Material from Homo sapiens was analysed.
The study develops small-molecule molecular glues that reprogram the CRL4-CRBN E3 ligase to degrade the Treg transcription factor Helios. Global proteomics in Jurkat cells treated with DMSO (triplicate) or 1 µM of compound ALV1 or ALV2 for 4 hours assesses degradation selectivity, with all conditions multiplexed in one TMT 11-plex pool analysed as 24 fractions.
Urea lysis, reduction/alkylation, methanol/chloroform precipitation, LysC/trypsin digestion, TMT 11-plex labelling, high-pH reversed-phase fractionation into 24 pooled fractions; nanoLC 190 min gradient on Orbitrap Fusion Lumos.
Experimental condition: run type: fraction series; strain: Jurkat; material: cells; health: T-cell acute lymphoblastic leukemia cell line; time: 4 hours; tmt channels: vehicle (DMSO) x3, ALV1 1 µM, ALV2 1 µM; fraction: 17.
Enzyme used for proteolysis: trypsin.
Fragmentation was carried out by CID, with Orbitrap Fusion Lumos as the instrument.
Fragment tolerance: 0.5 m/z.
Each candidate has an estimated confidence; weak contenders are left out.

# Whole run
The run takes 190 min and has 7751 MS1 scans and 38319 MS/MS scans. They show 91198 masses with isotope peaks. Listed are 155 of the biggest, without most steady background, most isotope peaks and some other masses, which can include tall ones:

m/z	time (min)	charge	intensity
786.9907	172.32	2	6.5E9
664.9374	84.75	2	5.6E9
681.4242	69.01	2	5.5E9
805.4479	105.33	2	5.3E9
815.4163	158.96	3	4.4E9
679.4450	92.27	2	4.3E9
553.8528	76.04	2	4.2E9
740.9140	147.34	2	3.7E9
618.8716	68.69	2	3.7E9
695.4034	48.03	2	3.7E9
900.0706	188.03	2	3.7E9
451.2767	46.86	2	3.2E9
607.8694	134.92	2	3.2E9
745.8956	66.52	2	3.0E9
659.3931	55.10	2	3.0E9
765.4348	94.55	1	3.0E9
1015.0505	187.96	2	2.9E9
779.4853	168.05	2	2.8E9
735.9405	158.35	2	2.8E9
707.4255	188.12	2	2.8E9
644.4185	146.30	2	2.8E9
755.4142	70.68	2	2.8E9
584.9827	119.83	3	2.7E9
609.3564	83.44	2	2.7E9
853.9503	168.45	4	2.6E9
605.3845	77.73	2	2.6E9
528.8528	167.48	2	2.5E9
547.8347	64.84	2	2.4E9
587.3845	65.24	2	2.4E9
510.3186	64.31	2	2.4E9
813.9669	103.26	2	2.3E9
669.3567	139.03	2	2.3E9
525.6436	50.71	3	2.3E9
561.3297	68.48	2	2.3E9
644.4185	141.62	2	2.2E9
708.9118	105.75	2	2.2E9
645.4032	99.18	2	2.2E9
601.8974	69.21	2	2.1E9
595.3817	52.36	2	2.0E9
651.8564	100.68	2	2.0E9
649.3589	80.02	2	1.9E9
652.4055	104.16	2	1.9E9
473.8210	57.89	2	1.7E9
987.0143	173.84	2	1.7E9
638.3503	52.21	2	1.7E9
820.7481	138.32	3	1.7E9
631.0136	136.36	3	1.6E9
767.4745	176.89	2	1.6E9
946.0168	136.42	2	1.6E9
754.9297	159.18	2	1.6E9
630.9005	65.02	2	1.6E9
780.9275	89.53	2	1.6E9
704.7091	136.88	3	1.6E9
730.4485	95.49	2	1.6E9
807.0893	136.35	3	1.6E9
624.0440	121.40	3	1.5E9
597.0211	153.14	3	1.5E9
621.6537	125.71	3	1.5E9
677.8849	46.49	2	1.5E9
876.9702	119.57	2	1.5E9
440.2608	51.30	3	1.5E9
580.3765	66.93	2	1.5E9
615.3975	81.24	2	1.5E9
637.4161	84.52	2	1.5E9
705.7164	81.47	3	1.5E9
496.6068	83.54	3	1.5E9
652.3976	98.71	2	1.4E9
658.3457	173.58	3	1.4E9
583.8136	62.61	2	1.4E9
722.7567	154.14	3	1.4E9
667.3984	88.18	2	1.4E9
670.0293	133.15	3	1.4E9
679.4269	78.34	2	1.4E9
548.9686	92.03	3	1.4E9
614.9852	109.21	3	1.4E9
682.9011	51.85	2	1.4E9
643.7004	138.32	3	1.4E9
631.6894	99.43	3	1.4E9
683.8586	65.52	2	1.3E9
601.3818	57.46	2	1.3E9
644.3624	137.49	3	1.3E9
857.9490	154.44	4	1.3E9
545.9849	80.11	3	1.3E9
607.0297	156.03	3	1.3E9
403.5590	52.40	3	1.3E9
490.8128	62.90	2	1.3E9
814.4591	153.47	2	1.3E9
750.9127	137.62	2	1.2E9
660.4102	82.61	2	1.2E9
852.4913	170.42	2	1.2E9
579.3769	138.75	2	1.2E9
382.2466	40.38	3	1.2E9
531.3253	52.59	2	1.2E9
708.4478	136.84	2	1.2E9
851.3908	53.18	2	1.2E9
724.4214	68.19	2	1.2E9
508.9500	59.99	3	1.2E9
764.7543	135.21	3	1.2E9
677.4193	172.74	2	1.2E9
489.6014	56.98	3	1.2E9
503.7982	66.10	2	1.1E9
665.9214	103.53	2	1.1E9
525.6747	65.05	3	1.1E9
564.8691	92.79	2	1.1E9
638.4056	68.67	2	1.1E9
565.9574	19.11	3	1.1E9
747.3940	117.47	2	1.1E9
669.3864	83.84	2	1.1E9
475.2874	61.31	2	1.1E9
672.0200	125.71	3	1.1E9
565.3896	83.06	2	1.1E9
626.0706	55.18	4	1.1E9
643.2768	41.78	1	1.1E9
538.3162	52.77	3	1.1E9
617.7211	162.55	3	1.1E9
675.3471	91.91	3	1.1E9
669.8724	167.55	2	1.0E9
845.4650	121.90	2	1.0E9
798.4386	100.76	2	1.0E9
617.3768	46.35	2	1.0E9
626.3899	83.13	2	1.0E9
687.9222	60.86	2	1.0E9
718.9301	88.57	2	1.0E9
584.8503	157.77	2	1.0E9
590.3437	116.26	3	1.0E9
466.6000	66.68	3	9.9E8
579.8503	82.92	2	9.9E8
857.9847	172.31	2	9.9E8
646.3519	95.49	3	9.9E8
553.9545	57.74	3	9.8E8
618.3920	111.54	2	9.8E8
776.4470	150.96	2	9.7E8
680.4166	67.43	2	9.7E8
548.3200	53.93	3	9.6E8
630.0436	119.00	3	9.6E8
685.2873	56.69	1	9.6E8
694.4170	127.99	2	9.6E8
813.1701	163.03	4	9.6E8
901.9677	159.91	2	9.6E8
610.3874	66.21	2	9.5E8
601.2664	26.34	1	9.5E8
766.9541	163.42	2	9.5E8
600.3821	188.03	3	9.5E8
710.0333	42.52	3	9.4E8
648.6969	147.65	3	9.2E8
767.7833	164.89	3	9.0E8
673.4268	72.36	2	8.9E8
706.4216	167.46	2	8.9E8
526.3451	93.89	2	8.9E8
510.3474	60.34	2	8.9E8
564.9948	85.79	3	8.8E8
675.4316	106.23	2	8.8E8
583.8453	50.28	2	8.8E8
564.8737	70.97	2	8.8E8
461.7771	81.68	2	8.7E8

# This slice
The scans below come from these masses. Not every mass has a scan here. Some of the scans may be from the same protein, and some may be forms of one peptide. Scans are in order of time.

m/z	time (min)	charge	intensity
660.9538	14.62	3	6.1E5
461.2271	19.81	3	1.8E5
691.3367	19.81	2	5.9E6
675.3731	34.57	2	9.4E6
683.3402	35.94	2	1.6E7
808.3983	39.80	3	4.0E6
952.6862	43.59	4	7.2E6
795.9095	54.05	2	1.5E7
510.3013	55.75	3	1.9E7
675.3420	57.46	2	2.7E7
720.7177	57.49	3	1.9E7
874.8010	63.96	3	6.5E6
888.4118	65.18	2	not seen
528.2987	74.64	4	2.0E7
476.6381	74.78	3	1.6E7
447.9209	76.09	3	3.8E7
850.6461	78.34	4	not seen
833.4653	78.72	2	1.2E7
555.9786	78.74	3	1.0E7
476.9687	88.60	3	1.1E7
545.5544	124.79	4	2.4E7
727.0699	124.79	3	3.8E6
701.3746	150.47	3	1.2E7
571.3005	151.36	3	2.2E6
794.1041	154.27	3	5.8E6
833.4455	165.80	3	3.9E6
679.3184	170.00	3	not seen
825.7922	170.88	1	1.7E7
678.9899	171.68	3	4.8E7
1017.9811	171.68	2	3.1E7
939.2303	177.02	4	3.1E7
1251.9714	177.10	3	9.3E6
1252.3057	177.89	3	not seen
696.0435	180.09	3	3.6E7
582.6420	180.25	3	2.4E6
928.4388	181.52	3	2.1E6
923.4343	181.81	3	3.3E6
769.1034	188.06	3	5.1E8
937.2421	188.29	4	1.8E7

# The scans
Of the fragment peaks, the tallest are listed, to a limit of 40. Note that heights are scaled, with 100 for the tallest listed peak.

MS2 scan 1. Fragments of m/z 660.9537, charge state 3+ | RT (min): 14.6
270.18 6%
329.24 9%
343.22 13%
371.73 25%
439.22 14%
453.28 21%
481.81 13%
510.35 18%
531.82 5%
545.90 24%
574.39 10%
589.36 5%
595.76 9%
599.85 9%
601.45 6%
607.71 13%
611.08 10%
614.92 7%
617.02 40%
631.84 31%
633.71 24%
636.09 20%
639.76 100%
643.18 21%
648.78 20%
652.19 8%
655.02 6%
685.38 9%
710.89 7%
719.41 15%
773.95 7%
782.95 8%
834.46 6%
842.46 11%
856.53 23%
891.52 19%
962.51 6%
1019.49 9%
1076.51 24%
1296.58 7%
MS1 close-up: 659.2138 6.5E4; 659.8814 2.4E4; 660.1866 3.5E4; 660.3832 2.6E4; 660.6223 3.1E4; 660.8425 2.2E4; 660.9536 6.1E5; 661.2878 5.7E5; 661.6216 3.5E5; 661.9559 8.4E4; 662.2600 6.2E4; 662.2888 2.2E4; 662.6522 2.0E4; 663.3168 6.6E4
Fragment matches:
270.18: y3
343.22: b5²⁺
371.73: b6²⁺
453.28: b7²⁺
481.81: y11²⁺ or b8²⁺
510.35: y12²⁺ or b9²⁺
545.90: b10²⁺
574.39: b11²⁺
617.02: b18³⁺
631.84: b12²⁺
636.09: b19³⁺
639.76: y15-H2O²⁺
648.78: y15²⁺
655.02: precursor-H2O³⁺
685.38: b5
710.89: b14²⁺
719.41: y8
773.95: b16-H2O²⁺
782.95: b16²⁺
834.46: y9
856.53: b17²⁺
891.52: y10
1019.49: y12 or b9
1076.51: y13
1296.58: y15
Best match: [TMT6plex]-GM[Oxidation]GGHGYGGAGDASSGFHGG, probability 99%
Source protein: Heterogeneous nuclear ribonucleoprotein H3 (HNRNPH3, P31942)

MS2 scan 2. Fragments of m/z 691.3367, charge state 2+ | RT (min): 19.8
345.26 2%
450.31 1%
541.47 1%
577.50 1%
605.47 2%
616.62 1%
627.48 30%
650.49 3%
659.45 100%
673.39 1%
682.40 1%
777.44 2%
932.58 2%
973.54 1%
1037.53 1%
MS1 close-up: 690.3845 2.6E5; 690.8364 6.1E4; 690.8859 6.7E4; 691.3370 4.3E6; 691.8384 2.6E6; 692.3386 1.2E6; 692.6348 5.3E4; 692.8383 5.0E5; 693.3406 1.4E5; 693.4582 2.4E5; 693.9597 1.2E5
Fragment matches:
345.26: b1
450.31: y3
605.47: b3
777.44: y6
932.58: b6
Best match: [TMT6plex]-DM[Oxidation]IPTEM[Oxidation]QR, probability 90%
Source protein: Rho guanine nucleotide exchange factor 1 (ARHGEF1, Q92888)

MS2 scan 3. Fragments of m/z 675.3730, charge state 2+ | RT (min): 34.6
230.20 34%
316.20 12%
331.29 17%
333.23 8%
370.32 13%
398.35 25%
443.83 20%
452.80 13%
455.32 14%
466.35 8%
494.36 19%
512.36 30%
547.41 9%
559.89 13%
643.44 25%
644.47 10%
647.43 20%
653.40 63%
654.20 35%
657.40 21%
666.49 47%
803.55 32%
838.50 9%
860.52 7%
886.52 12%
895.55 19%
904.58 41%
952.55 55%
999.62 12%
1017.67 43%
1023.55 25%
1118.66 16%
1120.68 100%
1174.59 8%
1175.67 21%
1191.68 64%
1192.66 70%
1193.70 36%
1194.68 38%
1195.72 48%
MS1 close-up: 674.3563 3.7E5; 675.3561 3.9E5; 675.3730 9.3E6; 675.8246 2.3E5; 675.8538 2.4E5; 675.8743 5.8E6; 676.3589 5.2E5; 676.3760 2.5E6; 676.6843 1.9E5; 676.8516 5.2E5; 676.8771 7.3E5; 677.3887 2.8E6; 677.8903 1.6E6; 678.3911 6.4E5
Fragment matches:
316.20: y3-NH3
333.23: y3
370.32: a2
398.35: b2
455.32: b3
494.36: b4-H2O
512.36: b4
547.41: y5
647.43: a5
657.40: b5-H2O or y6-H2O
666.49: precursor-H2O²⁺
803.55: b6
838.50: y7
886.52: b7-H2O
895.55: y8
904.58: b7
952.55: y9
999.62: b8-H2O
1017.67: b8
1023.55: y10
1118.66: b9
1175.67: b10
Best match: [TMT6plex]-PAGGYQTITGR, probability 99%
Source protein: E3 ubiquitin-protein ligase Praja-2 (PJA2, O43164)

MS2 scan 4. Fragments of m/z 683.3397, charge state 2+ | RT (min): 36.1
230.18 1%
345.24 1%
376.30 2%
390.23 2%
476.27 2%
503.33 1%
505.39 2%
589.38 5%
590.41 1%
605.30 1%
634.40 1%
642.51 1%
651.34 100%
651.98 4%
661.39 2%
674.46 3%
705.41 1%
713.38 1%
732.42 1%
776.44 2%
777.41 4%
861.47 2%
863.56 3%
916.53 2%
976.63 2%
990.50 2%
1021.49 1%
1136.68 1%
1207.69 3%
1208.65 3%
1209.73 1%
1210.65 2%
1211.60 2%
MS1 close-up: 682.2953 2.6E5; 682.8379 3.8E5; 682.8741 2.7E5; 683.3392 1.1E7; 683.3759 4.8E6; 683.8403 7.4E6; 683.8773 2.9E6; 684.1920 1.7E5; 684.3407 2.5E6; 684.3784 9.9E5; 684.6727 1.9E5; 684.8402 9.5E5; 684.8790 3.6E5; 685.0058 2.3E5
Compared with scan 2, the neutral mass is about 15.99 Da lighter. Recurring here: that scan's b1 and y6. Shifted by that mass: scan 2's b3 to 589.38, b6 to 916.53.
Fragment matches:
345.24: b1
476.27: b2
589.38: b3
590.41: b3 M+1
674.46: precursor-H2O²⁺
777.41: y6
916.53: b6
Best match: [TMT6plex]-DMIPTEM[Oxidation]QR, probability 90%
Source protein: Rho guanine nucleotide exchange factor 1 (ARHGEF1, Q92888)

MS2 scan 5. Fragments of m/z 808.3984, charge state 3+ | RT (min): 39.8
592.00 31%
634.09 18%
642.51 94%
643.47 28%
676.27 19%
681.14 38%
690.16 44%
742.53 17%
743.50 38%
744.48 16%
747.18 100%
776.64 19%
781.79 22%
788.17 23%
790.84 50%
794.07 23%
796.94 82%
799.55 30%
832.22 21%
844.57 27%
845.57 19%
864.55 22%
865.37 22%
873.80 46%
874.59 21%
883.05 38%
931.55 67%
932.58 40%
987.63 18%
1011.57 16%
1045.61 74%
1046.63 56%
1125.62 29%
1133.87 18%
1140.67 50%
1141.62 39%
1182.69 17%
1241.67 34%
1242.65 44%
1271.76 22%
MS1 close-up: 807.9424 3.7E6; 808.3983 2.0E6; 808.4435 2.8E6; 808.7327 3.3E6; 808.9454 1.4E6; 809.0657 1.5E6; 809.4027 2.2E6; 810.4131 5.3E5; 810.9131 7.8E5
Fragment matches:
592.00: y10²⁺
642.51: y5 or y11²⁺
690.16: b9²⁺
743.50: y6
744.48: y6 M+1
747.18: b10²⁺
790.84: b11²⁺
832.22: b12-H2O²⁺
844.57: y7
845.57: y7 M+1
864.55: b5
931.55: y8
932.58: y8 M+1
987.63: b15-H2O²⁺
1011.57: b6
1045.61: y9
1046.63: y9 M+1
1140.67: b7
1141.62: b7 M+1
1182.69: y10
1241.67: b8
Best match: [TMT6plex]-QYNQTFETHNSTTPLQER, probability 99%
Source protein: Centromere protein N (CENPN, Q96H22)

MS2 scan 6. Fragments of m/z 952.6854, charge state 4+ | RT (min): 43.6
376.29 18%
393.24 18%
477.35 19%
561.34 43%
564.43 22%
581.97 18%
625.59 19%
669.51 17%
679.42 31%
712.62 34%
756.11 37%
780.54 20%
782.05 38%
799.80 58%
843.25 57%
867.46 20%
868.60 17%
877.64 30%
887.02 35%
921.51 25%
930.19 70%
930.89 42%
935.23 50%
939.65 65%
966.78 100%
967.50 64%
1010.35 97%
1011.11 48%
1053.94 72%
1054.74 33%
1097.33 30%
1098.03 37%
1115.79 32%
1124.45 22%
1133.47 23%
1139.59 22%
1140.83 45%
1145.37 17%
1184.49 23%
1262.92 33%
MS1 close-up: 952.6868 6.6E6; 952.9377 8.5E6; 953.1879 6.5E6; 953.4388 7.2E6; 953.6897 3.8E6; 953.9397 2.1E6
Fragment matches:
376.29: y1
393.24: b1
477.35: y2
561.34: b3
564.43: y3
679.42: y4
780.54: y5
867.46: y6
930.19: b18-H2O²⁺
1010.35: y17²⁺
1053.94: y18²⁺
1097.33: y19²⁺
1124.45: b22²⁺
1140.83: y20²⁺
1184.49: y21²⁺
1262.92: b24²⁺
Best match: [TMT6plex]-YPAPSSSSSSSSSSSSSSPSSVNYSESNSTDSTK[TMT6plex], probability 90%
Source protein: Ran-binding protein 10 (RANBP10, Q6VN20)

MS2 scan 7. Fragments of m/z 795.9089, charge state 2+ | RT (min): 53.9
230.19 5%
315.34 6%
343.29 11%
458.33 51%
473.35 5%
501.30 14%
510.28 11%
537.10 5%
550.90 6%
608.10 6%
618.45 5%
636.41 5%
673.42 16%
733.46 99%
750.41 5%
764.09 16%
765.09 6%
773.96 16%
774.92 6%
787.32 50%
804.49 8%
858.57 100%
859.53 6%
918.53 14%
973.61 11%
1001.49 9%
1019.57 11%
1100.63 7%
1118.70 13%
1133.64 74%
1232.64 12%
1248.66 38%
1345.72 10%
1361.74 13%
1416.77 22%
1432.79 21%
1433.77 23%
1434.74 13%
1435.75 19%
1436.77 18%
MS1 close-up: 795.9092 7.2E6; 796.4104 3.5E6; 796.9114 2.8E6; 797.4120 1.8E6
Fragment matches:
315.34: a1
343.29: b1
458.33: b2
473.35: y4
618.45: b3
673.42: y6
733.46: b4
787.32: precursor-H2O²⁺
804.49: b5
858.57: y8
859.53: y8 M+1
918.53: b6
973.61: y9
1001.49: b7-H2O
1019.57: b7
1100.63: b8-H2O
1118.70: b8
1133.64: y10
1232.64: b9
1248.66: y11
1345.72: b10
1416.77: b11
Best match: [TMT6plex]-LDC[Carbamidomethyl]DANTVNLAR, probability 99%
Source protein: E3 ubiquitin-protein ligase RNF146 (RNF146, Q9NTX7)

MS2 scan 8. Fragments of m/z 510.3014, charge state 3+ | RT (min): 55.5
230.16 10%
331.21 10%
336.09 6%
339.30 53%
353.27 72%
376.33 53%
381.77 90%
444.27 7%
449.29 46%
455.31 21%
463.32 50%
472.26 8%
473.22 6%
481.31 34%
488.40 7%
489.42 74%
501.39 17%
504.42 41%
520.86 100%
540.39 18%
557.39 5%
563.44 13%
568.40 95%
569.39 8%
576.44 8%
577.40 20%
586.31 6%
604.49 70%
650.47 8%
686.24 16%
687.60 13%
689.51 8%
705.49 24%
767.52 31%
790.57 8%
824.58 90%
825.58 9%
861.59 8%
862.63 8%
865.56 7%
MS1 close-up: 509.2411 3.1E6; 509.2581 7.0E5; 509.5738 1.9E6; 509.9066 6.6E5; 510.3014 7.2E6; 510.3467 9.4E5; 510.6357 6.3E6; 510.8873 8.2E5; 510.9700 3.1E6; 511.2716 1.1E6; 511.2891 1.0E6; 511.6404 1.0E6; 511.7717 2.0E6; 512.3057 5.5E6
Fragment matches:
353.27: b4²⁺
376.33: y1
381.77: b5²⁺
455.31: b2
463.32: b6²⁺
481.31: y6²⁺
489.42: y2
504.42: precursor-H2O³⁺
520.86: b7²⁺
540.39: a3
568.40: b3
569.39: b3 M+1
577.40: b8²⁺
604.49: y3
705.49: b4
767.52: y4
824.58: y5
825.58: y5 M+1
Best match: [TMT6plex]-PQIHGYDLK[TMT6plex], probability 99%
Source protein: Elongator complex protein 2 (ELP2, Q6IA86)

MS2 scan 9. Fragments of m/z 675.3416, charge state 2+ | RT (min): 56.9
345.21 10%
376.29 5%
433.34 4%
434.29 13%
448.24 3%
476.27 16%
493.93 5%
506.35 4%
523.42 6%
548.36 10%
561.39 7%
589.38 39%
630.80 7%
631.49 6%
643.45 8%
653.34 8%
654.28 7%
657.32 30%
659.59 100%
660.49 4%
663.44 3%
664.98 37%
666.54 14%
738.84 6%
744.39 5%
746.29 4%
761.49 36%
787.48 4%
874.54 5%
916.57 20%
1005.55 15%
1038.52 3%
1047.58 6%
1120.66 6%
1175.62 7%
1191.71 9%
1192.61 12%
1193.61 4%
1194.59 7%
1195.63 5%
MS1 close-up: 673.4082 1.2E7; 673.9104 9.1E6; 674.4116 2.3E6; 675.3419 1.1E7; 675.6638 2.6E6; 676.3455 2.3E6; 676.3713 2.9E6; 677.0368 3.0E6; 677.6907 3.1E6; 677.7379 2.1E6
Relative to scan 4, this peptide measures about 16.00 Da lighter. Recurring here: scan 4's b1, b2, b3 and b6. Moved by the same mass: scan 4's y6 to 761.49.
Fragment matches:
345.21: b1
434.29: y3
448.24: a2
476.27: b2
561.39: a3
589.38: b3
666.54: precursor-H2O²⁺
744.39: y6-NH3
761.49: y6
787.48: b5
874.54: y7
916.57: b6
1005.55: y8
1047.58: b7
1175.62: b8
Best match: [TMT6plex]-DMIPTEMQR, probability 99%
Source protein: Rho guanine nucleotide exchange factor 1 (ARHGEF1, Q92888)

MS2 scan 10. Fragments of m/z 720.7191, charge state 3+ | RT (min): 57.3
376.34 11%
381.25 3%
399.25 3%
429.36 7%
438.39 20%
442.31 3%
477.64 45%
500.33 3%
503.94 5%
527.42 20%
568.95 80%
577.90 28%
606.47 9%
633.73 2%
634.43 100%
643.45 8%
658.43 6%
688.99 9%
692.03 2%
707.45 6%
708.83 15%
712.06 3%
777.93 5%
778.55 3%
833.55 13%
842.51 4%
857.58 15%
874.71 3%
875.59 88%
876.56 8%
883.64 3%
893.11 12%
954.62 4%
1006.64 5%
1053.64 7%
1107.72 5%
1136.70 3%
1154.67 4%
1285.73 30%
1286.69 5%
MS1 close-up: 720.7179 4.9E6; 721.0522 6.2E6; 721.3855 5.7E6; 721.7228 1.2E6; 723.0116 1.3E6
Fragment matches:
376.34: y1
438.39: y6²⁺
477.64: y2 or b7²⁺
503.94: y7²⁺
527.42: b8²⁺
568.95: b9-H2O²⁺
577.90: b9²⁺
606.47: y3
634.43: b10-H2O²⁺
643.45: b10²⁺
658.43: b4
692.03: b11²⁺
707.45: y4
777.93: b13²⁺
778.55: y5
833.55: b14-H2O²⁺
842.51: b14²⁺
857.58: y6-H2O
875.59: y6
876.56: y6 M+1
883.64: b6
893.11: b15²⁺ or y15-H2O²⁺
954.62: b7
1006.64: y7
1053.64: b8
1107.72: y8
1136.70: b9-H2O
1154.67: b9
1285.73: b10
1286.69: b10 M+1
Best match: [TMT6plex]-QNADPQAVTMPATETK[TMT6plex], probability 99%
Source protein: Melanoma-associated antigen D2 (MAGED2, Q9UNF1)

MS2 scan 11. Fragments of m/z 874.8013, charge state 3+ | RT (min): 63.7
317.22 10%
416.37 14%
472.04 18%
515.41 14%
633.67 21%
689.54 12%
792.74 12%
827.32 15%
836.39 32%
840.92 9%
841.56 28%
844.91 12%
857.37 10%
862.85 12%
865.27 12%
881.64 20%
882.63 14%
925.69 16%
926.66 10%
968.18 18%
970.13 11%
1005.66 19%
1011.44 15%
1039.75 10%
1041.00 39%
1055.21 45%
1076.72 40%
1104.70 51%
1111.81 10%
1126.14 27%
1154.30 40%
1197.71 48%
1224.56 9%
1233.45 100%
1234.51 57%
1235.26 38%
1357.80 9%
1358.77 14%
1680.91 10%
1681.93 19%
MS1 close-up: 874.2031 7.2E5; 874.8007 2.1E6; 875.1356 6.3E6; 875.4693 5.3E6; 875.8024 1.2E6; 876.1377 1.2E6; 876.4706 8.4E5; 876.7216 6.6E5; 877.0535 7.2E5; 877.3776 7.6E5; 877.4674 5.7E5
Fragment matches:
317.22: b1
416.37: b2
472.04: b7²⁺
515.41: b3
633.67: b10²⁺
689.54: b5
792.74: y16²⁺ or b13²⁺
827.32: b14-H2O²⁺ or b14-NH3²⁺
836.39: b14²⁺
840.92: y17²⁺
881.64: y9
882.63: y9 M+1
1011.44: y20²⁺
1039.75: y11 or b8
1041.00: b19²⁺
1197.71: y13
1224.56: b23²⁺
1357.80: y14
1680.91: y17
Best match: [TMT6plex]-SVVSSPRPPEC[Carbamidomethyl]SASAPVAAAVPTR, probability 99%
Source protein: Coiled-coil alpha-helical rod protein 1 (CCHCR1, Q8TD31)

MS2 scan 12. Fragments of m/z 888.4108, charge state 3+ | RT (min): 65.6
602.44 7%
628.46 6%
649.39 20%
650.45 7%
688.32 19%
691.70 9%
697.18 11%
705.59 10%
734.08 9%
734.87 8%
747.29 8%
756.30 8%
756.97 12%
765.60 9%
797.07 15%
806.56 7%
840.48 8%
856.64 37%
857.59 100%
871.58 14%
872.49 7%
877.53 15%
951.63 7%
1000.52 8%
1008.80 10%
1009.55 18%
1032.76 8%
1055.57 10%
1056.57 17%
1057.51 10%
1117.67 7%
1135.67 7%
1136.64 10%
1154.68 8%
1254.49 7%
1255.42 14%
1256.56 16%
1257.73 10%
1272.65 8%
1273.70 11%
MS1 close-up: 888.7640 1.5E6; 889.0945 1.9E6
Fragment matches: no ion series assigned
Best match: no confident match

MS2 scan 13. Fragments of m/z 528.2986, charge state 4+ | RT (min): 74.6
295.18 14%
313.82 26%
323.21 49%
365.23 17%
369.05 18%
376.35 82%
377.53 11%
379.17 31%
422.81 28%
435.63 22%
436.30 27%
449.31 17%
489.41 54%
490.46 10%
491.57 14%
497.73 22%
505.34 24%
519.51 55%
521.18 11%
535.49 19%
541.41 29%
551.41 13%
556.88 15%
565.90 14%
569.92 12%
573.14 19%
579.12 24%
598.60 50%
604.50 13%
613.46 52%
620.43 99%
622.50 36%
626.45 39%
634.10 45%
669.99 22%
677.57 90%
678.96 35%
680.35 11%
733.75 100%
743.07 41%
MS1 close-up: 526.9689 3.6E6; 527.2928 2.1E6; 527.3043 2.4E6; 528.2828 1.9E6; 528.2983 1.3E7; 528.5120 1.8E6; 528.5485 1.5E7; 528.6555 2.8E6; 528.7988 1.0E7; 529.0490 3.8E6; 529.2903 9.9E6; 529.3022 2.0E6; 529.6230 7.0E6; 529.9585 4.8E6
Fragment matches:
313.82: y3²⁺
376.35: y1
377.53: y1 M+1
379.17: b4²⁺
422.81: b5²⁺
489.41: y2
490.46: y2 M+1
521.18: b2
541.41: y7²⁺ or b13³⁺
556.88: b9-H2O²⁺
565.90: b9²⁺
569.92: y8²⁺
598.60: y9²⁺
620.43: b3
622.50: b10²⁺
626.45: y3
634.10: y10²⁺
669.99: b11-H2O²⁺
677.57: y11²⁺
678.96: b11²⁺
743.07: b12²⁺
Best match: [TMT6plex]-C[Carbamidomethyl]MVHSAGGTLIQHLK[TMT6plex], probability 99%
Source protein: Acetoacetyl-CoA synthetase (AACS, Q86V21)

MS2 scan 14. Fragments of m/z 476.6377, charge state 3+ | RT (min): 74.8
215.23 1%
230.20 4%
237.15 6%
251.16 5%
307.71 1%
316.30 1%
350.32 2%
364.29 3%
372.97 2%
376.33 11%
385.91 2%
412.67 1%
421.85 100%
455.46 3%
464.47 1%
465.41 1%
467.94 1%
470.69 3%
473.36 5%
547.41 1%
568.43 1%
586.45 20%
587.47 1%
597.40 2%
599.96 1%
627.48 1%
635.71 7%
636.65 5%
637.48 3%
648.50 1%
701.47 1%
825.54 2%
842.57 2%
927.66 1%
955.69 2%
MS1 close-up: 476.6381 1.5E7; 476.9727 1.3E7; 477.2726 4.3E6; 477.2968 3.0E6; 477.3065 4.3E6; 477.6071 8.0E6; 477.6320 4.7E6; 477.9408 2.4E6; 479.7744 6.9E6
Fragment matches:
237.15: y2²⁺
251.16: b2²⁺
364.29: b4²⁺
376.33: y1
421.85: b5²⁺
470.69: precursor-H2O³⁺
586.45: y3
587.47: y3 M+1
701.47: y4
842.57: b5
927.66: y6
Best match: [TMT6plex]-RDIIDIPK[TMT6plex], probability 99%
Source protein: E3 ubiquitin-protein ligase RNF146 (RNF146, Q9NTX7)

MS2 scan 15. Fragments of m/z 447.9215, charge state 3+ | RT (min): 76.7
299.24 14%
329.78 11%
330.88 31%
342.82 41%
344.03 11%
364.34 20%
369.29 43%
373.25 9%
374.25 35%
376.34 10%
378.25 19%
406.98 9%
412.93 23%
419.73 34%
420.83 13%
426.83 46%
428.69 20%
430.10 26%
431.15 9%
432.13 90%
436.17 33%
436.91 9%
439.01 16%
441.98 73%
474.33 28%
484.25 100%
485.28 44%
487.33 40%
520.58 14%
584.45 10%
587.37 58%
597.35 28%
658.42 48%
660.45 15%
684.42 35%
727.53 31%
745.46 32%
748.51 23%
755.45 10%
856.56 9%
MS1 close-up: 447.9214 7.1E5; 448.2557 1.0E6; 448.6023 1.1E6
Fragment matches:
299.24: a1 or y5²⁺
342.82: y6²⁺
364.34: b5-H2O²⁺
369.29: y3
373.25: b5²⁺
378.25: y7²⁺
430.10: b6²⁺
441.98: precursor-H2O³⁺
474.33: b2
484.25: y4
485.28: y4 M+1
487.33: b7²⁺
584.45: b9²⁺
587.37: b3
597.35: y5
658.42: b4
684.42: y6
745.46: b5
755.45: y7
Best match: [TMT6plex]-PFLASLDGHR, probability 99%
Source protein: DDB1- and CUL4-associated factor 13 (DCAF13, Q9NV06)

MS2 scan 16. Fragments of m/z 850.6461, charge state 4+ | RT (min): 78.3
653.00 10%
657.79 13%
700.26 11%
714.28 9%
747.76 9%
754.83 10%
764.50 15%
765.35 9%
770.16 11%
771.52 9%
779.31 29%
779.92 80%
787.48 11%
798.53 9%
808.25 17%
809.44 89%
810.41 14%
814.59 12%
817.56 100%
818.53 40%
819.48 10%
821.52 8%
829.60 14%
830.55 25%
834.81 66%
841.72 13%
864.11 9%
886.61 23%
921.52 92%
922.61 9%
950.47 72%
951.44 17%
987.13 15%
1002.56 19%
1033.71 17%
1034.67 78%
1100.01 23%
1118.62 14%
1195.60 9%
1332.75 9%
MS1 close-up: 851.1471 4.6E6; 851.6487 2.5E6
Fragment matches:
657.79: y18³⁺ or b10-H2O²⁺
714.28: y13²⁺
779.92: y14²⁺
798.53: y22³⁺
809.44: b5
810.41: b5 M+1
814.59: b13²⁺
817.56: b20³⁺
864.11: b14²⁺
921.52: b15²⁺
950.47: y9
951.44: y9 M+1
987.13: b16²⁺
1034.67: y19²⁺
1100.01: b18²⁺
1195.60: b9
1332.75: b10
Best match: [TMT6plex]-STEFDPTTSHPVVVDMPEHNPGQM[Oxidation]GGTMR, probability 60% / [TMT6plex]-STEFDPTTSHPVVVDMPEHNPGQMGGTM[Oxidation]R, probability 35%
Source protein: CTP synthase 1 (CTPS1, P17812)

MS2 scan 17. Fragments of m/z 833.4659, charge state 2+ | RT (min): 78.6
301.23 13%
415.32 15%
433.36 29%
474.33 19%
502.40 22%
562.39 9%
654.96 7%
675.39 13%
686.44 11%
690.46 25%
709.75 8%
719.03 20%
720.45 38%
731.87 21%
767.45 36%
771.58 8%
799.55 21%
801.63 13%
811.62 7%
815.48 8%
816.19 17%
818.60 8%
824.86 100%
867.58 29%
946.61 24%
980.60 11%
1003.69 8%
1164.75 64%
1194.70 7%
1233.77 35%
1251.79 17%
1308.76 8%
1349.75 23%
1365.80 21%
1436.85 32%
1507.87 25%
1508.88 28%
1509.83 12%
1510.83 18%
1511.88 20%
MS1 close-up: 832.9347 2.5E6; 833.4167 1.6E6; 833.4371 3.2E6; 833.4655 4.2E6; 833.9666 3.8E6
Fragment matches:
301.23: b1
415.32: b2
433.36: y2
474.33: a3
502.40: b3
562.39: y3
686.44: b5
720.45: y5
771.58: a6
799.55: b6
824.86: precursor-H2O²⁺
867.58: y6
946.61: b7
980.60: y7
1003.69: b8
1164.75: y9
1233.77: b10
1251.79: y10
1365.80: y11
Best match: [TMT6plex]-ANSPSLFGTEGK[TMT6plex], probability 99%
Source protein: SH3 domain-containing kinase-binding protein 1 (SH3KBP1, Q96B97)

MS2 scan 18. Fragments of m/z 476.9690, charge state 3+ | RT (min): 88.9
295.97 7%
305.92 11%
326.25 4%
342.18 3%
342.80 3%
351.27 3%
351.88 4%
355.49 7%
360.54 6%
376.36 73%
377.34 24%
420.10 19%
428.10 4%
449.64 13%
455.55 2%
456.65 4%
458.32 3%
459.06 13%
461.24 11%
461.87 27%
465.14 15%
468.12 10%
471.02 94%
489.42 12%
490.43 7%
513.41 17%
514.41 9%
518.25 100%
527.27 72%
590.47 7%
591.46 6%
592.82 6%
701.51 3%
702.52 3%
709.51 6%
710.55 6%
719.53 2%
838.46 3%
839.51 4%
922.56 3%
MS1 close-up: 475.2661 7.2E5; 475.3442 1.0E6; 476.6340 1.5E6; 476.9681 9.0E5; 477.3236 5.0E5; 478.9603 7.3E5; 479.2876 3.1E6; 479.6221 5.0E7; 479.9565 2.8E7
Fragment matches:
305.92: b4²⁺
355.49: b5²⁺
376.36: y1
377.34: y1 M+1
420.10: b6²⁺
458.32: y6²⁺
461.24: b7-H2O²⁺
471.02: precursor-H2O³⁺
489.42: y2
513.41: b3
518.25: b8-H2O²⁺
527.27: b8²⁺
590.47: y3
701.51: y4-H2O
702.52: y4-NH3
709.51: b5
719.53: y4
838.46: b6
Best match: [TMT6plex]-SPVPVETLK[TMT6plex] via the M+1 peak, probability 99%
Source protein: Leucine-rich repeat flightless-interacting protein 1 (LRRFIP1, Q32MZ4)

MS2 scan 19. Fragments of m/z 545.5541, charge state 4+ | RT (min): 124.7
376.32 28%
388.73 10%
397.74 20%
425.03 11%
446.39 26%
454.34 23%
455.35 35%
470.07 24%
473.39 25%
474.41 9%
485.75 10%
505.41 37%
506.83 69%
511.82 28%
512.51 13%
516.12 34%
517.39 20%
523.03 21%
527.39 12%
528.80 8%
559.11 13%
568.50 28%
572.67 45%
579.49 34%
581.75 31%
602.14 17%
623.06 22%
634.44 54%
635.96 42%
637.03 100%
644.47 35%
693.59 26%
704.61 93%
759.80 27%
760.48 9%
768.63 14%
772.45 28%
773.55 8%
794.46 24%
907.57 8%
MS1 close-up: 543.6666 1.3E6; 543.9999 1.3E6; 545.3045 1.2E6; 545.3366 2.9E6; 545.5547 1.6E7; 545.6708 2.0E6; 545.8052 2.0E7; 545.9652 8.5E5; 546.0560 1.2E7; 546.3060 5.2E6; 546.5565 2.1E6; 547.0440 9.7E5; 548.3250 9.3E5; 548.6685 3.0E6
Fragment matches:
376.32: y1
397.74: y4²⁺
446.39: b2
454.34: y5²⁺
455.35: b6²⁺
505.41: y2
511.82: b7²⁺
516.12: b11³⁺
517.39: a3
523.03: y6²⁺
527.39: b3-H2O
568.50: b8²⁺
579.49: y7²⁺
634.44: y3
635.96: y8²⁺
637.03: b9²⁺
644.47: b4
693.59: b10²⁺
704.61: y9²⁺
768.63: y10²⁺
772.45: b5
794.46: y4
907.57: y5
Best match: [TMT6plex]-ESVVQHLIHLC[Carbamidomethyl]EEK[TMT6plex], probability 99%
Source protein: Centromere protein N (CENPN, Q96H22)

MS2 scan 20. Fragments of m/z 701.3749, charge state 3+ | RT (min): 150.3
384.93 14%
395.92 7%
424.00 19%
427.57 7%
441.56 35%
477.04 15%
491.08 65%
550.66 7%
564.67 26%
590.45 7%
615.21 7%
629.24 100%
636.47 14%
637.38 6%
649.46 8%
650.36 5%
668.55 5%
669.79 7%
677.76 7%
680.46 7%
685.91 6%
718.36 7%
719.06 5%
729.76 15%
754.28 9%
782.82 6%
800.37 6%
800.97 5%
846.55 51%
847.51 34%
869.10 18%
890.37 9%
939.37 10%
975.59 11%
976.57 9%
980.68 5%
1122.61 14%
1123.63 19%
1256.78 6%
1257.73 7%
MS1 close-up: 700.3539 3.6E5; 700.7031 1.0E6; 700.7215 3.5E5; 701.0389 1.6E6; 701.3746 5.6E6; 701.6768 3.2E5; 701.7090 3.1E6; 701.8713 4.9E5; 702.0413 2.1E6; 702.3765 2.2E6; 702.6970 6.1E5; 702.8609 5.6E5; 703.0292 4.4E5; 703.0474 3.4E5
Fragment matches:
384.93: b4²⁺
424.00: y7²⁺
441.56: b5²⁺
491.08: b6²⁺
564.67: b7²⁺
590.45: b3-H2O
629.24: b8²⁺
636.47: y5
637.38: y5 M+1
677.76: b9²⁺
846.55: y7
847.51: y7 M+1
975.59: y8
980.68: b6
1122.61: y9
1256.78: b8
Best match: [TMT6plex]-QHLC[Carbamidomethyl]LVFEPLSM[Oxidation]NLR, probability 99%
Source protein: Serine/threonine-protein kinase PRP4 homolog (PRP4K, Q13523)

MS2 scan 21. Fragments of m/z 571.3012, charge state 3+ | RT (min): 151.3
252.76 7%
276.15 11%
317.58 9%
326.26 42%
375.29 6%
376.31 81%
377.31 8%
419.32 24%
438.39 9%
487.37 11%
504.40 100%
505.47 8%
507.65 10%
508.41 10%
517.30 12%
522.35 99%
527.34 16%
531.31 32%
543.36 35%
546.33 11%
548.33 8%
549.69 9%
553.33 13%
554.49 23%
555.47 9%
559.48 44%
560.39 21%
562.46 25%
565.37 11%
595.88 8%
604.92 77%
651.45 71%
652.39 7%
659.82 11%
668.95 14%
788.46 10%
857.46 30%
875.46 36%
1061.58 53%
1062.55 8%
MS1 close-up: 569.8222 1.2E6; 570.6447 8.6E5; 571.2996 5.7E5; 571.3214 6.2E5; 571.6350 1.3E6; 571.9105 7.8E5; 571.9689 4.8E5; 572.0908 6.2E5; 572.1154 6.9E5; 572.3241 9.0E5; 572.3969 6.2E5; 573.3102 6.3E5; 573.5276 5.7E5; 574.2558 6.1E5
Fragment matches:
252.76: y2²⁺
326.26: y3²⁺
376.31: y1
419.32: y4²⁺
438.39: b7²⁺
487.37: y2-NH3
504.40: y2
505.47: y2 M+1
522.35: b8-H2O²⁺
531.31: b3 or b8²⁺
565.37: precursor-H2O³⁺
595.88: b9-H2O²⁺
604.92: b9²⁺
651.45: y3
652.39: y3 M+1
788.46: b6
857.46: b7-H2O
875.46: b7
1061.58: b8
1062.55: b8 M+1
Best match: [TMT6plex]-FD[Dehydrated]GAEGSWFQK[TMT6plex], probability 40% / [TMT6plex]-FDGAEGS[Dehydrated]WFQK[TMT6plex], probability 20% / [TMT6plex]-FDGAE[Dehydrated]GSWFQK[TMT6plex], probability 20%
Source protein: Rho guanine nucleotide exchange factor 1 (ARHGEF1, Q92888)

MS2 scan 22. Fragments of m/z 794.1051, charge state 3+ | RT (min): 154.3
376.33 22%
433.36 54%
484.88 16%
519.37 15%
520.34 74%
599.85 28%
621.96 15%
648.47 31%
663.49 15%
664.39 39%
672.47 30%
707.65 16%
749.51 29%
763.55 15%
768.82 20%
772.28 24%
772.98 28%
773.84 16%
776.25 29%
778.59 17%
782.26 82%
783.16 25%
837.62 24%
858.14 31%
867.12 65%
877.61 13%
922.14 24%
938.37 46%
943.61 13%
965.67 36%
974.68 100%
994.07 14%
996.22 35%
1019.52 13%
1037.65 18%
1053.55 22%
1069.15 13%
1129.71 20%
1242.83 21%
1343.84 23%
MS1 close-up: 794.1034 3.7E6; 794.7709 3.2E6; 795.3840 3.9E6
Fragment matches:
376.33: y1
433.36: y2
519.37: y7²⁺
520.34: y3
621.96: b9²⁺
648.47: y4
663.49: b10-H2O²⁺
672.47: b10²⁺
749.51: y5
776.25: y12²⁺
858.14: y13²⁺
867.12: b13²⁺
877.61: y6
922.14: b14-H2O²⁺
943.61: b6
965.67: b15-H2O²⁺
974.68: b15²⁺
994.07: b16-H2O²⁺
1019.52: y7-H2O
1037.65: y7
1129.71: b8
1242.83: b9
1343.84: b10
Best match: [TMT6plex]-PLLLYNGELTC[Carbamidomethyl]QTQSGK[TMT6plex], probability 99%
Source protein: WD repeat-containing protein 19 (WDR19, Q8NEZ3)

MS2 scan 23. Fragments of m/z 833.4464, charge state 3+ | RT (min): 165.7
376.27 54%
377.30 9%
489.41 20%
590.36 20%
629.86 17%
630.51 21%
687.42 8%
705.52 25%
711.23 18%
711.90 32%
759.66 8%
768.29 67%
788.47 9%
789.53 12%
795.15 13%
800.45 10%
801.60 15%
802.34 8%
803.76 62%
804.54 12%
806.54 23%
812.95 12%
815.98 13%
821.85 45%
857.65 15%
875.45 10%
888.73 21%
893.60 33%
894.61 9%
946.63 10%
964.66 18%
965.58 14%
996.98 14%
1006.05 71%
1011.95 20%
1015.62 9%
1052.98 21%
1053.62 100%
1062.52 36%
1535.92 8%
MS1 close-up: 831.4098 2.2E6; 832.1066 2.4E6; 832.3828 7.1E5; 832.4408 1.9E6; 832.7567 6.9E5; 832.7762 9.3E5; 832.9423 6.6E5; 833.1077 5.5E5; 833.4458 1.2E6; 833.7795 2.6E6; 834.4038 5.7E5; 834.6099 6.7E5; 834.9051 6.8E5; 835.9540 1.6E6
Fragment matches:
376.27: y1
377.30: y1 M+1
489.41: y2
590.36: b3 or y3
629.86: b10²⁺
687.42: b4
705.52: y4
711.23: b11²⁺
768.29: b12²⁺
788.47: y5-H2O
789.53: y5-NH3
800.45: b5
803.76: b13²⁺
806.54: y5
888.73: b15-H2O²⁺
893.60: y6
894.61: y6 M+1
964.66: y7
1015.62: b8
1052.98: b18-H2O²⁺
1062.52: b18²⁺
Best match: [TMT6plex]-IC[Carbamidomethyl]SPLSGANEYIASTDTLK[TMT6plex], probability 99%
Source protein: Ribosomal protein S6 kinase delta-1 (RPS6KC1, Q96S38)

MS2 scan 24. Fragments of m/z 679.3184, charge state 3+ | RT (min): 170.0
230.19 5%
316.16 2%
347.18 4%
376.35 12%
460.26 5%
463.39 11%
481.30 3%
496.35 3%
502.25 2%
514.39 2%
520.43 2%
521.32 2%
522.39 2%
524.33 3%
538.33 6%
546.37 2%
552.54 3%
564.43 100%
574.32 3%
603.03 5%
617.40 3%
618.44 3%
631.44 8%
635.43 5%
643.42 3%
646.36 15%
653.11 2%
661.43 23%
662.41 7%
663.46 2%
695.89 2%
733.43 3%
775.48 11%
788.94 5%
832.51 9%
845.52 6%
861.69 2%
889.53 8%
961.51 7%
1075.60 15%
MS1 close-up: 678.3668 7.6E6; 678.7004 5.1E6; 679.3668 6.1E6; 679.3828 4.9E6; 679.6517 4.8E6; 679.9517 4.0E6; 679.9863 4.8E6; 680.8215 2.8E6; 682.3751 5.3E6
Fragment matches:
347.18: y3
460.26: y4
481.30: y8²⁺
538.33: b7²⁺
574.32: y9²⁺
603.03: y10²⁺
618.44: b3
631.44: b8²⁺
643.42: y11-H2O²⁺
646.36: y6
695.89: b9²⁺
733.43: b4
775.48: y7
788.94: b11²⁺
832.51: b5
845.52: b12²⁺
889.53: b6
961.51: y8
1075.60: b7
Best match: [TMT6plex]-DC[Carbamidomethyl]IDVGWWEGELN[Deamidated]GR, probability 95%
Source protein: SH3 domain-containing kinase-binding protein 1 (SH3KBP1, Q96B97)

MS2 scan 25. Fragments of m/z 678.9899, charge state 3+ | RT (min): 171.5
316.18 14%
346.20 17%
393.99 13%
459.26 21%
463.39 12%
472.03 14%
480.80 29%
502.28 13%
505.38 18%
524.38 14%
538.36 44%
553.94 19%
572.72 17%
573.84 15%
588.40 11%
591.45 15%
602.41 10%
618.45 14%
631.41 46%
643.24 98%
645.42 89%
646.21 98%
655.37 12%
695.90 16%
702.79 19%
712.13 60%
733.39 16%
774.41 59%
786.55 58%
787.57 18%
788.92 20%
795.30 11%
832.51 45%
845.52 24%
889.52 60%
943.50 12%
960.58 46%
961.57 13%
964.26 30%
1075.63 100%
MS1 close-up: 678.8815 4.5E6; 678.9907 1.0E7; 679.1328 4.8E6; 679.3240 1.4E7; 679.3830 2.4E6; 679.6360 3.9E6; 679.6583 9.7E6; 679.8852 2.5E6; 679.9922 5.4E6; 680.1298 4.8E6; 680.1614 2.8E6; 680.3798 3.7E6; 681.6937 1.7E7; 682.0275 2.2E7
Relative to scan 24, the neutral mass is about 0.99 Da lighter. Recurring here: scan 24's b5, b6, b7, b7²⁺, b8²⁺, b9²⁺, b11²⁺ and b12²⁺.
Fragment matches:
346.20: y3
459.26: y4
472.03: y8-H2O²⁺
480.80: y8²⁺
505.38: b2
538.36: b7²⁺
588.40: y5
602.41: y10²⁺
618.45: b3
631.41: b8²⁺
645.42: y6
695.90: b9²⁺
733.39: b4
774.41: y7
788.92: b11²⁺
832.51: b5
845.52: b12²⁺
889.52: b6
943.50: y8-NH3
960.58: y8
961.57: y8 M+1
1075.63: b7
Best match: [TMT6plex]-DC[Carbamidomethyl]IDVGWWEGELNGR, probability 99%
Source protein: SH3 domain-containing kinase-binding protein 1 (SH3KBP1, Q96B97)

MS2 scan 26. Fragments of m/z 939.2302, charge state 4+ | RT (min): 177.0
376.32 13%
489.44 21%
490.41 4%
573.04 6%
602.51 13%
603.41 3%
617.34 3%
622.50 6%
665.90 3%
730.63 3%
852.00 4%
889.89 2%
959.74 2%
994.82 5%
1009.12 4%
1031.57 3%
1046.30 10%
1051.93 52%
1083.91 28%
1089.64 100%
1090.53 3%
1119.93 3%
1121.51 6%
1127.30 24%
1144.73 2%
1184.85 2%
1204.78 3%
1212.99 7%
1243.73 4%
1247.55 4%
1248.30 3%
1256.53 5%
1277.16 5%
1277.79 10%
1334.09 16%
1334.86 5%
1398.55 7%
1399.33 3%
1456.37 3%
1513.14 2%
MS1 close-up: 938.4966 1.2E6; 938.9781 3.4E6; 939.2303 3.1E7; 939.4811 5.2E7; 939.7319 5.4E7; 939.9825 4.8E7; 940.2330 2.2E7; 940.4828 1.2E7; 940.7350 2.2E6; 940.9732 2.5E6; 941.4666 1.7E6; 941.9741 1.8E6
Fragment matches:
376.32: y1
489.44: y2
490.41: y2 M+1
602.51: y3
603.41: y3 M+1
617.34: b4
730.63: y4
959.74: y6
994.82: b18²⁺
1031.57: b8
1119.93: b20²⁺
1144.73: b9
1243.73: b10
1256.53: y20²⁺
1277.16: b22²⁺
1334.09: b23²⁺
1398.55: b24²⁺
Best match: [TMT6plex]-QDGSPSTELVSGGSDNQVIHWEIEDNQLLK[TMT6plex], probability 90%
Source protein: Elongator complex protein 2 (ELP2, Q6IA86)

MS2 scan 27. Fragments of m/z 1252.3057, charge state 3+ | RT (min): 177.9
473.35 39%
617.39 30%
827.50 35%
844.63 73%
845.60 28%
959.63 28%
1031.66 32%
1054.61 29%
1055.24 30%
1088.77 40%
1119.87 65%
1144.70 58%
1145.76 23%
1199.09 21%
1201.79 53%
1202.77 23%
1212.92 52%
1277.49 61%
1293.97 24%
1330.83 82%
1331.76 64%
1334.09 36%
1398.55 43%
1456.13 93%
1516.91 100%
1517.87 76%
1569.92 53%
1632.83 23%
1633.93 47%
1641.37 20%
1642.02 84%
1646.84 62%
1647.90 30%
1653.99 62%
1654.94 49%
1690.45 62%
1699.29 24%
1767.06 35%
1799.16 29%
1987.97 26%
Relative to scan 26, the neutral mass is about 1.00 Da heavier. Shared peaks include that scan's b4, b8, b9, b20²⁺, b22²⁺, b23²⁺, b24²⁺ and y6.
Fragment matches:
473.35: b2
617.39: b4
827.50: y11²⁺
844.63: y5
845.60: y5 M+1
959.63: y6
1031.66: b8
1055.24: y15²⁺
1088.77: y7
1119.87: b20²⁺
1144.70: b9
1145.76: b9 M+1
1201.79: y8
1202.77: y8 M+1
1212.92: b21²⁺ or y19²⁺
1277.49: b22²⁺
1330.83: y9
1331.76: y9 M+1
1334.09: b23²⁺
1398.55: b24²⁺
1456.13: b25²⁺
1516.91: y10
1517.87: y10 M+1
1569.92: y26²⁺
1632.83: y28-H2O²⁺
1633.93: b28²⁺
1642.02: y28²⁺
1646.84: b15
1647.90: b15 M+1
1653.99: y11
1654.94: y11 M+1
1690.45: b29²⁺
1699.29: y29²⁺
1767.06: y12
Best match: [TMT6plex]-QDGSPSTELVSGGSDN[Deamidated]QVIHWEIEDNQLLK[TMT6plex], probability 55% / [TMT6plex]-QDGSPSTELVSGGSDNQVIHWEIEDNQLLK[TMT6plex] via the M+1 peak, probability 20% / [TMT6plex]-QDGSPSTELVSGGSDNQ[Deamidated]VIHWEIEDNQLLK[TMT6plex], probability 15%
Source protein: Elongator complex protein 2 (ELP2, Q6IA86)

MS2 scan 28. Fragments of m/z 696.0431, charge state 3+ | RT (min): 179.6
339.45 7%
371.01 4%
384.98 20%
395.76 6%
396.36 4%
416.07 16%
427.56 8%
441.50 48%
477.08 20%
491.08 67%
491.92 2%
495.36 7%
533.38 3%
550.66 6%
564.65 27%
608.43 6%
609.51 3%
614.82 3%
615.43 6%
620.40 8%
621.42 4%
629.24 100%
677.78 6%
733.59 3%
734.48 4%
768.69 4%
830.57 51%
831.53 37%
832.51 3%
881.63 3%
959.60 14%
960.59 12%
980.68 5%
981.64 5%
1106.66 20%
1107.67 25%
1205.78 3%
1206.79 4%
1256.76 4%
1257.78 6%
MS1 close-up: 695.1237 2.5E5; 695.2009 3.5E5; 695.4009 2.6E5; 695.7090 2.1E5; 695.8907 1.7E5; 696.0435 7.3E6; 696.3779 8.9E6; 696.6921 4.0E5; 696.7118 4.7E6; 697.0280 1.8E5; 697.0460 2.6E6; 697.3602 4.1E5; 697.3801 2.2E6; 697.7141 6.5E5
Against scan 20, the neutral mass is about 16.00 Da lighter. The peaks in common include scan 20's b4²⁺, b5²⁺, b6, b6²⁺, b7²⁺, b8 and b8²⁺. Moved by the same mass, divided by the ion's charge: that scan's y5 to 620.40, y7 to 830.57, y7²⁺ to 416.07, y8 to 959.60, y9 to 1106.66.
Fragment matches:
384.98: b4²⁺
416.07: y7²⁺
441.50: b5²⁺
491.08: b6²⁺
495.36: b2
533.38: y4
564.65: b7²⁺
608.43: b3
609.51: b3 M+1
620.40: y5
621.42: y5 M+1
629.24: b8²⁺
733.59: y6
830.57: y7
881.63: b5
959.60: y8
980.68: b6
1106.66: y9
1205.78: y10
1256.76: b8
Best match: [TMT6plex]-QHLC[Carbamidomethyl]LVFEPLSMNLR, probability 99%
Source protein: Serine/threonine-protein kinase PRP4 homolog (PRP4K, Q13523)

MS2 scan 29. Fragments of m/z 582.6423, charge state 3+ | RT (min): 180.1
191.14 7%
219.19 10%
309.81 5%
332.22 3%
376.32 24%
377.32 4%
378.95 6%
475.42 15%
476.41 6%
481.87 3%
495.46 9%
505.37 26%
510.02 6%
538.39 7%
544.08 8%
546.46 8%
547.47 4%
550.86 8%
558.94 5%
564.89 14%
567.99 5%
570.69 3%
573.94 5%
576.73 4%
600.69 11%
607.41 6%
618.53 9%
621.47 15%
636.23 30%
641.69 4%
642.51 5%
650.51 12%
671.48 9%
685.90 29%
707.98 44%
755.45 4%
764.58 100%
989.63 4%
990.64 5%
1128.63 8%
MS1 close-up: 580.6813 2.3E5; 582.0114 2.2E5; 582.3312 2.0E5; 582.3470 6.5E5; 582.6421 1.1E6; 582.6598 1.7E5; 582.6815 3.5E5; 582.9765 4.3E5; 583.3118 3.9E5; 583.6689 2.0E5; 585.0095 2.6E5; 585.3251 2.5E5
Fragment matches:
191.14: a2
219.19: b2
309.81: y3²⁺
332.22: b3
376.32: y1
377.32: y1 M+1
495.46: y6²⁺
505.37: y2
510.02: y10³⁺
564.89: b9²⁺
567.99: y7-H2O²⁺
618.53: y3
621.47: b10²⁺
650.51: y8²⁺
685.90: b11²⁺
707.98: y9²⁺
755.45: y10-H2O²⁺
764.58: y10²⁺
989.63: y6
1128.63: b9
Best match: AFLDFYHSFLEK[TMT6plex], probability 99%
Source protein: Rho guanine nucleotide exchange factor 1 (ARHGEF1, Q92888)

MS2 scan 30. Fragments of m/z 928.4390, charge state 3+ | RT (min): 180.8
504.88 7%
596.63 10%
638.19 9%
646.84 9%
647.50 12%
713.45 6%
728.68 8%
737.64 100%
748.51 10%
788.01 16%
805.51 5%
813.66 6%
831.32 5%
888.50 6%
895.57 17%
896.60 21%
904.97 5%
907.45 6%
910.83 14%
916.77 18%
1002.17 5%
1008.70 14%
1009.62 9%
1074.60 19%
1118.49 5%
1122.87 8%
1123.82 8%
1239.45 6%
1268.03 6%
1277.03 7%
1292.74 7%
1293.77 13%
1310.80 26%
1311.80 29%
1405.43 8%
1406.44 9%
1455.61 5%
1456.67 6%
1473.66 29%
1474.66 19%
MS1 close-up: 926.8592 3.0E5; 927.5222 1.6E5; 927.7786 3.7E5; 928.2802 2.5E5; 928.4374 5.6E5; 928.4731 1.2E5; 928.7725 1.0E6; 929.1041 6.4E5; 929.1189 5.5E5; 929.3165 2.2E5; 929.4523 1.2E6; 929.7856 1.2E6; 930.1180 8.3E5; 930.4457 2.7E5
Fragment matches:
504.88: b6²⁺
713.45: y7
737.64: y17²⁺
748.51: b4
788.01: y18²⁺
831.32: y19²⁺
888.50: y20²⁺
895.57: b5
1008.70: b6
1009.62: b6 M+1
1118.49: y12
1292.74: b9-H2O
1293.77: b9-NH3
1310.80: b9
1455.61: y17-H2O
1456.67: y17-NH3
1473.66: y17
1474.66: y17 M+1
Best match: [TMT6plex]-YIELFLNSTPGGGSGM[Oxidation]GGSGM[Oxidation]GGYGR, probability 90%
Source protein: Heterogeneous nuclear ribonucleoprotein H3 (HNRNPH3, P31942)

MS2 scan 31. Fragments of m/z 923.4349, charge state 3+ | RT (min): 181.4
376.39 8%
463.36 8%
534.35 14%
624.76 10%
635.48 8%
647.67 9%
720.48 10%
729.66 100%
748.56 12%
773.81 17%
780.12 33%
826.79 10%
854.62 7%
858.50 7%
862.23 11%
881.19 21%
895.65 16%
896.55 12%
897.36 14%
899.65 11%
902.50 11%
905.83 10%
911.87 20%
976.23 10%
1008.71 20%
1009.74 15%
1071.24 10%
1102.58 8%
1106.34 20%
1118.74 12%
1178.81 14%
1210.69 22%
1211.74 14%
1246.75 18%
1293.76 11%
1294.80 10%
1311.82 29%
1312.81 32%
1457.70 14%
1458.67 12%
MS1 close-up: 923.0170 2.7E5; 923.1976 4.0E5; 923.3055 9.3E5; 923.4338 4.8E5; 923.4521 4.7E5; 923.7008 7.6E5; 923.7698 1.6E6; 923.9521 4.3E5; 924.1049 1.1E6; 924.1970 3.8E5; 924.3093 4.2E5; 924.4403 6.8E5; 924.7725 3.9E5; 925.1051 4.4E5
Compared with scan 30, this peptide measures about 15.01 Da lighter. Recurring here: scan 30's b4, b5 and b6. Shifted by that mass, divided by the ion's charge: scan 30's y17²⁺ to 729.66, y18²⁺ to 780.12, y20²⁺ to 881.19.
Fragment matches:
635.48: b3
720.48: y17-H2O²⁺ or a4
729.66: y17²⁺
748.56: b4
780.12: y18²⁺
881.19: y20²⁺
895.65: b5
897.36: y10-NH3
976.23: b18-H2O²⁺
1008.71: b6
1009.74: b6 M+1
1102.58: y12
1178.81: b23-H2O²⁺
1210.69: b8
1211.74: b8 M+1
1293.76: b9-H2O
1311.82: b9
1457.70: y17
1458.67: y17 M+1
Best match: [TMT6plex]-YIELFLN[Deamidated]STPGGGSGMGGSGM[Oxidation]GGYGR, probability 65% / [TMT6plex]-YIELFLN[Deamidated]STPGGGSGM[Oxidation]GGSGMGGYGR, probability 15%
Source protein: Heterogeneous nuclear ribonucleoprotein H3 (HNRNPH3, P31942), if the peptide is right

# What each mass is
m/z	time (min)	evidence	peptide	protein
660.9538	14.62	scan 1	[TMT6plex]-GM[Oxidation]GGHGYGGAGDASSGFHGG	HNRNPH3
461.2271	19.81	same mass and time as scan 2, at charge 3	[TMT6plex]-DM[Oxidation]IPTEM[Oxidation]QR	ARHGEF1
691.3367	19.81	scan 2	[TMT6plex]-DM[Oxidation]IPTEM[Oxidation]QR	ARHGEF1
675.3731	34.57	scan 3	[TMT6plex]-PAGGYQTITGR	PJA2
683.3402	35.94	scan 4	[TMT6plex]-DMIPTEM[Oxidation]QR	ARHGEF1
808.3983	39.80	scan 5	[TMT6plex]-QYNQTFETHNSTTPLQER	CENPN
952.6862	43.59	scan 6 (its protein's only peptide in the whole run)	[TMT6plex]-YPAPSSSSSSSSSSSSSSPSSVNYSESNSTDSTK[TMT6plex]	RANBP10 (rests on one peptide)
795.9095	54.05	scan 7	[TMT6plex]-LDC[Carbamidomethyl]DANTVNLAR	RNF146
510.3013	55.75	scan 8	[TMT6plex]-PQIHGYDLK[TMT6plex]	ELP2
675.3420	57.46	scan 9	[TMT6plex]-DMIPTEMQR	ARHGEF1
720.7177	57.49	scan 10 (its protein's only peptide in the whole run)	[TMT6plex]-QNADPQAVTMPATETK[TMT6plex]	MAGED2 (rests on one peptide)
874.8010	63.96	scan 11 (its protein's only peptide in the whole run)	[TMT6plex]-SVVSSPRPPEC[Carbamidomethyl]SASAPVAAAVPTR	CCHCR1 (rests on one peptide)
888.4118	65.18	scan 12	no label	-
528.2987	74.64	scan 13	[TMT6plex]-C[Carbamidomethyl]MVHSAGGTLIQHLK[TMT6plex]	AACS
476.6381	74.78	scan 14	[TMT6plex]-RDIIDIPK[TMT6plex]	RNF146
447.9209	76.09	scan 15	[TMT6plex]-PFLASLDGHR	DCAF13
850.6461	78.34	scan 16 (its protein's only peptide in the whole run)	[TMT6plex]-STEFDPTTSHPVVVDMPEHNPGQM[Oxidation]GGTMR (site uncertain)	CTPS1 (rests on one peptide)
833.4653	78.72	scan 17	[TMT6plex]-ANSPSLFGTEGK[TMT6plex]	SH3KBP1
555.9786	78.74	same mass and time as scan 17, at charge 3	[TMT6plex]-ANSPSLFGTEGK[TMT6plex]	SH3KBP1
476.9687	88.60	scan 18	[TMT6plex]-SPVPVETLK[TMT6plex] via the M+1 peak	LRRFIP1
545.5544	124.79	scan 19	[TMT6plex]-ESVVQHLIHLC[Carbamidomethyl]EEK[TMT6plex]	CENPN
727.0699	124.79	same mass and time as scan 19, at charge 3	[TMT6plex]-ESVVQHLIHLC[Carbamidomethyl]EEK[TMT6plex]	CENPN
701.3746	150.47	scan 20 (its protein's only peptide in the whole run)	[TMT6plex]-QHLC[Carbamidomethyl]LVFEPLSM[Oxidation]NLR	PRP4K (rests on one peptide)
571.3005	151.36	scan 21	[TMT6plex]-FD[Dehydrated]GAEGSWFQK[TMT6plex] (site uncertain)	ARHGEF1
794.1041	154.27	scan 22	[TMT6plex]-PLLLYNGELTC[Carbamidomethyl]QTQSGK[TMT6plex]	WDR19
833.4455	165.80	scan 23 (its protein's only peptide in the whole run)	[TMT6plex]-IC[Carbamidomethyl]SPLSGANEYIASTDTLK[TMT6plex]	RPS6KC1 (rests on one peptide)
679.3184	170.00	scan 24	[TMT6plex]-DC[Carbamidomethyl]IDVGWWEGELN[Deamidated]GR	SH3KBP1
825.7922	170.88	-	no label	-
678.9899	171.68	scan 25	[TMT6plex]-DC[Carbamidomethyl]IDVGWWEGELNGR	SH3KBP1
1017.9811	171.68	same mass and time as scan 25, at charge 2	[TMT6plex]-DC[Carbamidomethyl]IDVGWWEGELNGR	SH3KBP1
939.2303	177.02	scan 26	[TMT6plex]-QDGSPSTELVSGGSDNQVIHWEIEDNQLLK[TMT6plex]	ELP2
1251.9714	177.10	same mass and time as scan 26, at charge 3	[TMT6plex]-QDGSPSTELVSGGSDNQVIHWEIEDNQLLK[TMT6plex]	ELP2
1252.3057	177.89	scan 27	[TMT6plex]-QDGSPSTELVSGGSDN[Deamidated]QVIHWEIEDNQLLK[TMT6plex] (uncertain)	ELP2
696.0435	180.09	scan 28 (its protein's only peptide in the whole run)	[TMT6plex]-QHLC[Carbamidomethyl]LVFEPLSMNLR	PRP4K (rests on one peptide)
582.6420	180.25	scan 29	AFLDFYHSFLEK[TMT6plex]	ARHGEF1
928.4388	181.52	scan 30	[TMT6plex]-YIELFLNSTPGGGSGM[Oxidation]GGSGM[Oxidation]GGYGR	HNRNPH3
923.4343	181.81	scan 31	[TMT6plex]-YIELFLN[Deamidated]STPGGGSGMGGSGM[Oxidation]GGYGR (uncertain)	HNRNPH3, if the peptide is right
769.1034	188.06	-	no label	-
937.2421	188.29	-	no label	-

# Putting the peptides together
- Scans 1 and 30: 2 peptides of Heterogeneous nuclear ribonucleoprotein H3 (HNRNPH3, P31942). These scans cover residues 175-194 and 262-287 of its 346 residues. Scan 31 may belong here too.
- Scans 2, 4, 9, 21 and 29: 3 peptides of Rho guanine nucleotide exchange factor 1 (ARHGEF1, Q92888). These scans cover residues 95-106, 500-510 and 556-564 of its 912 residues.
- Scans 5 and 19: 2 peptides of Centromere protein N (CENPN, Q96H22). These scans cover residues 46-59 and 208-225 of its 339 residues.
- Scans 7 and 14: 2 peptides of E3 ubiquitin-protein ligase RNF146 (RNF146, Q9NTX7). These scans cover residues 168-175 and 183-194 of its 359 residues.
- Scans 8, 26 and 27: 2 peptides of Elongator complex protein 2 (ELP2, Q6IA86). These scans cover residues 70-99 and 434-442 of its 826 residues.
- Scans 17, 24 and 25: 2 peptides of SH3 domain-containing kinase-binding protein 1 (SH3KBP1, Q96B97). These scans cover residues 300-314 and 585-596 of its 665 residues.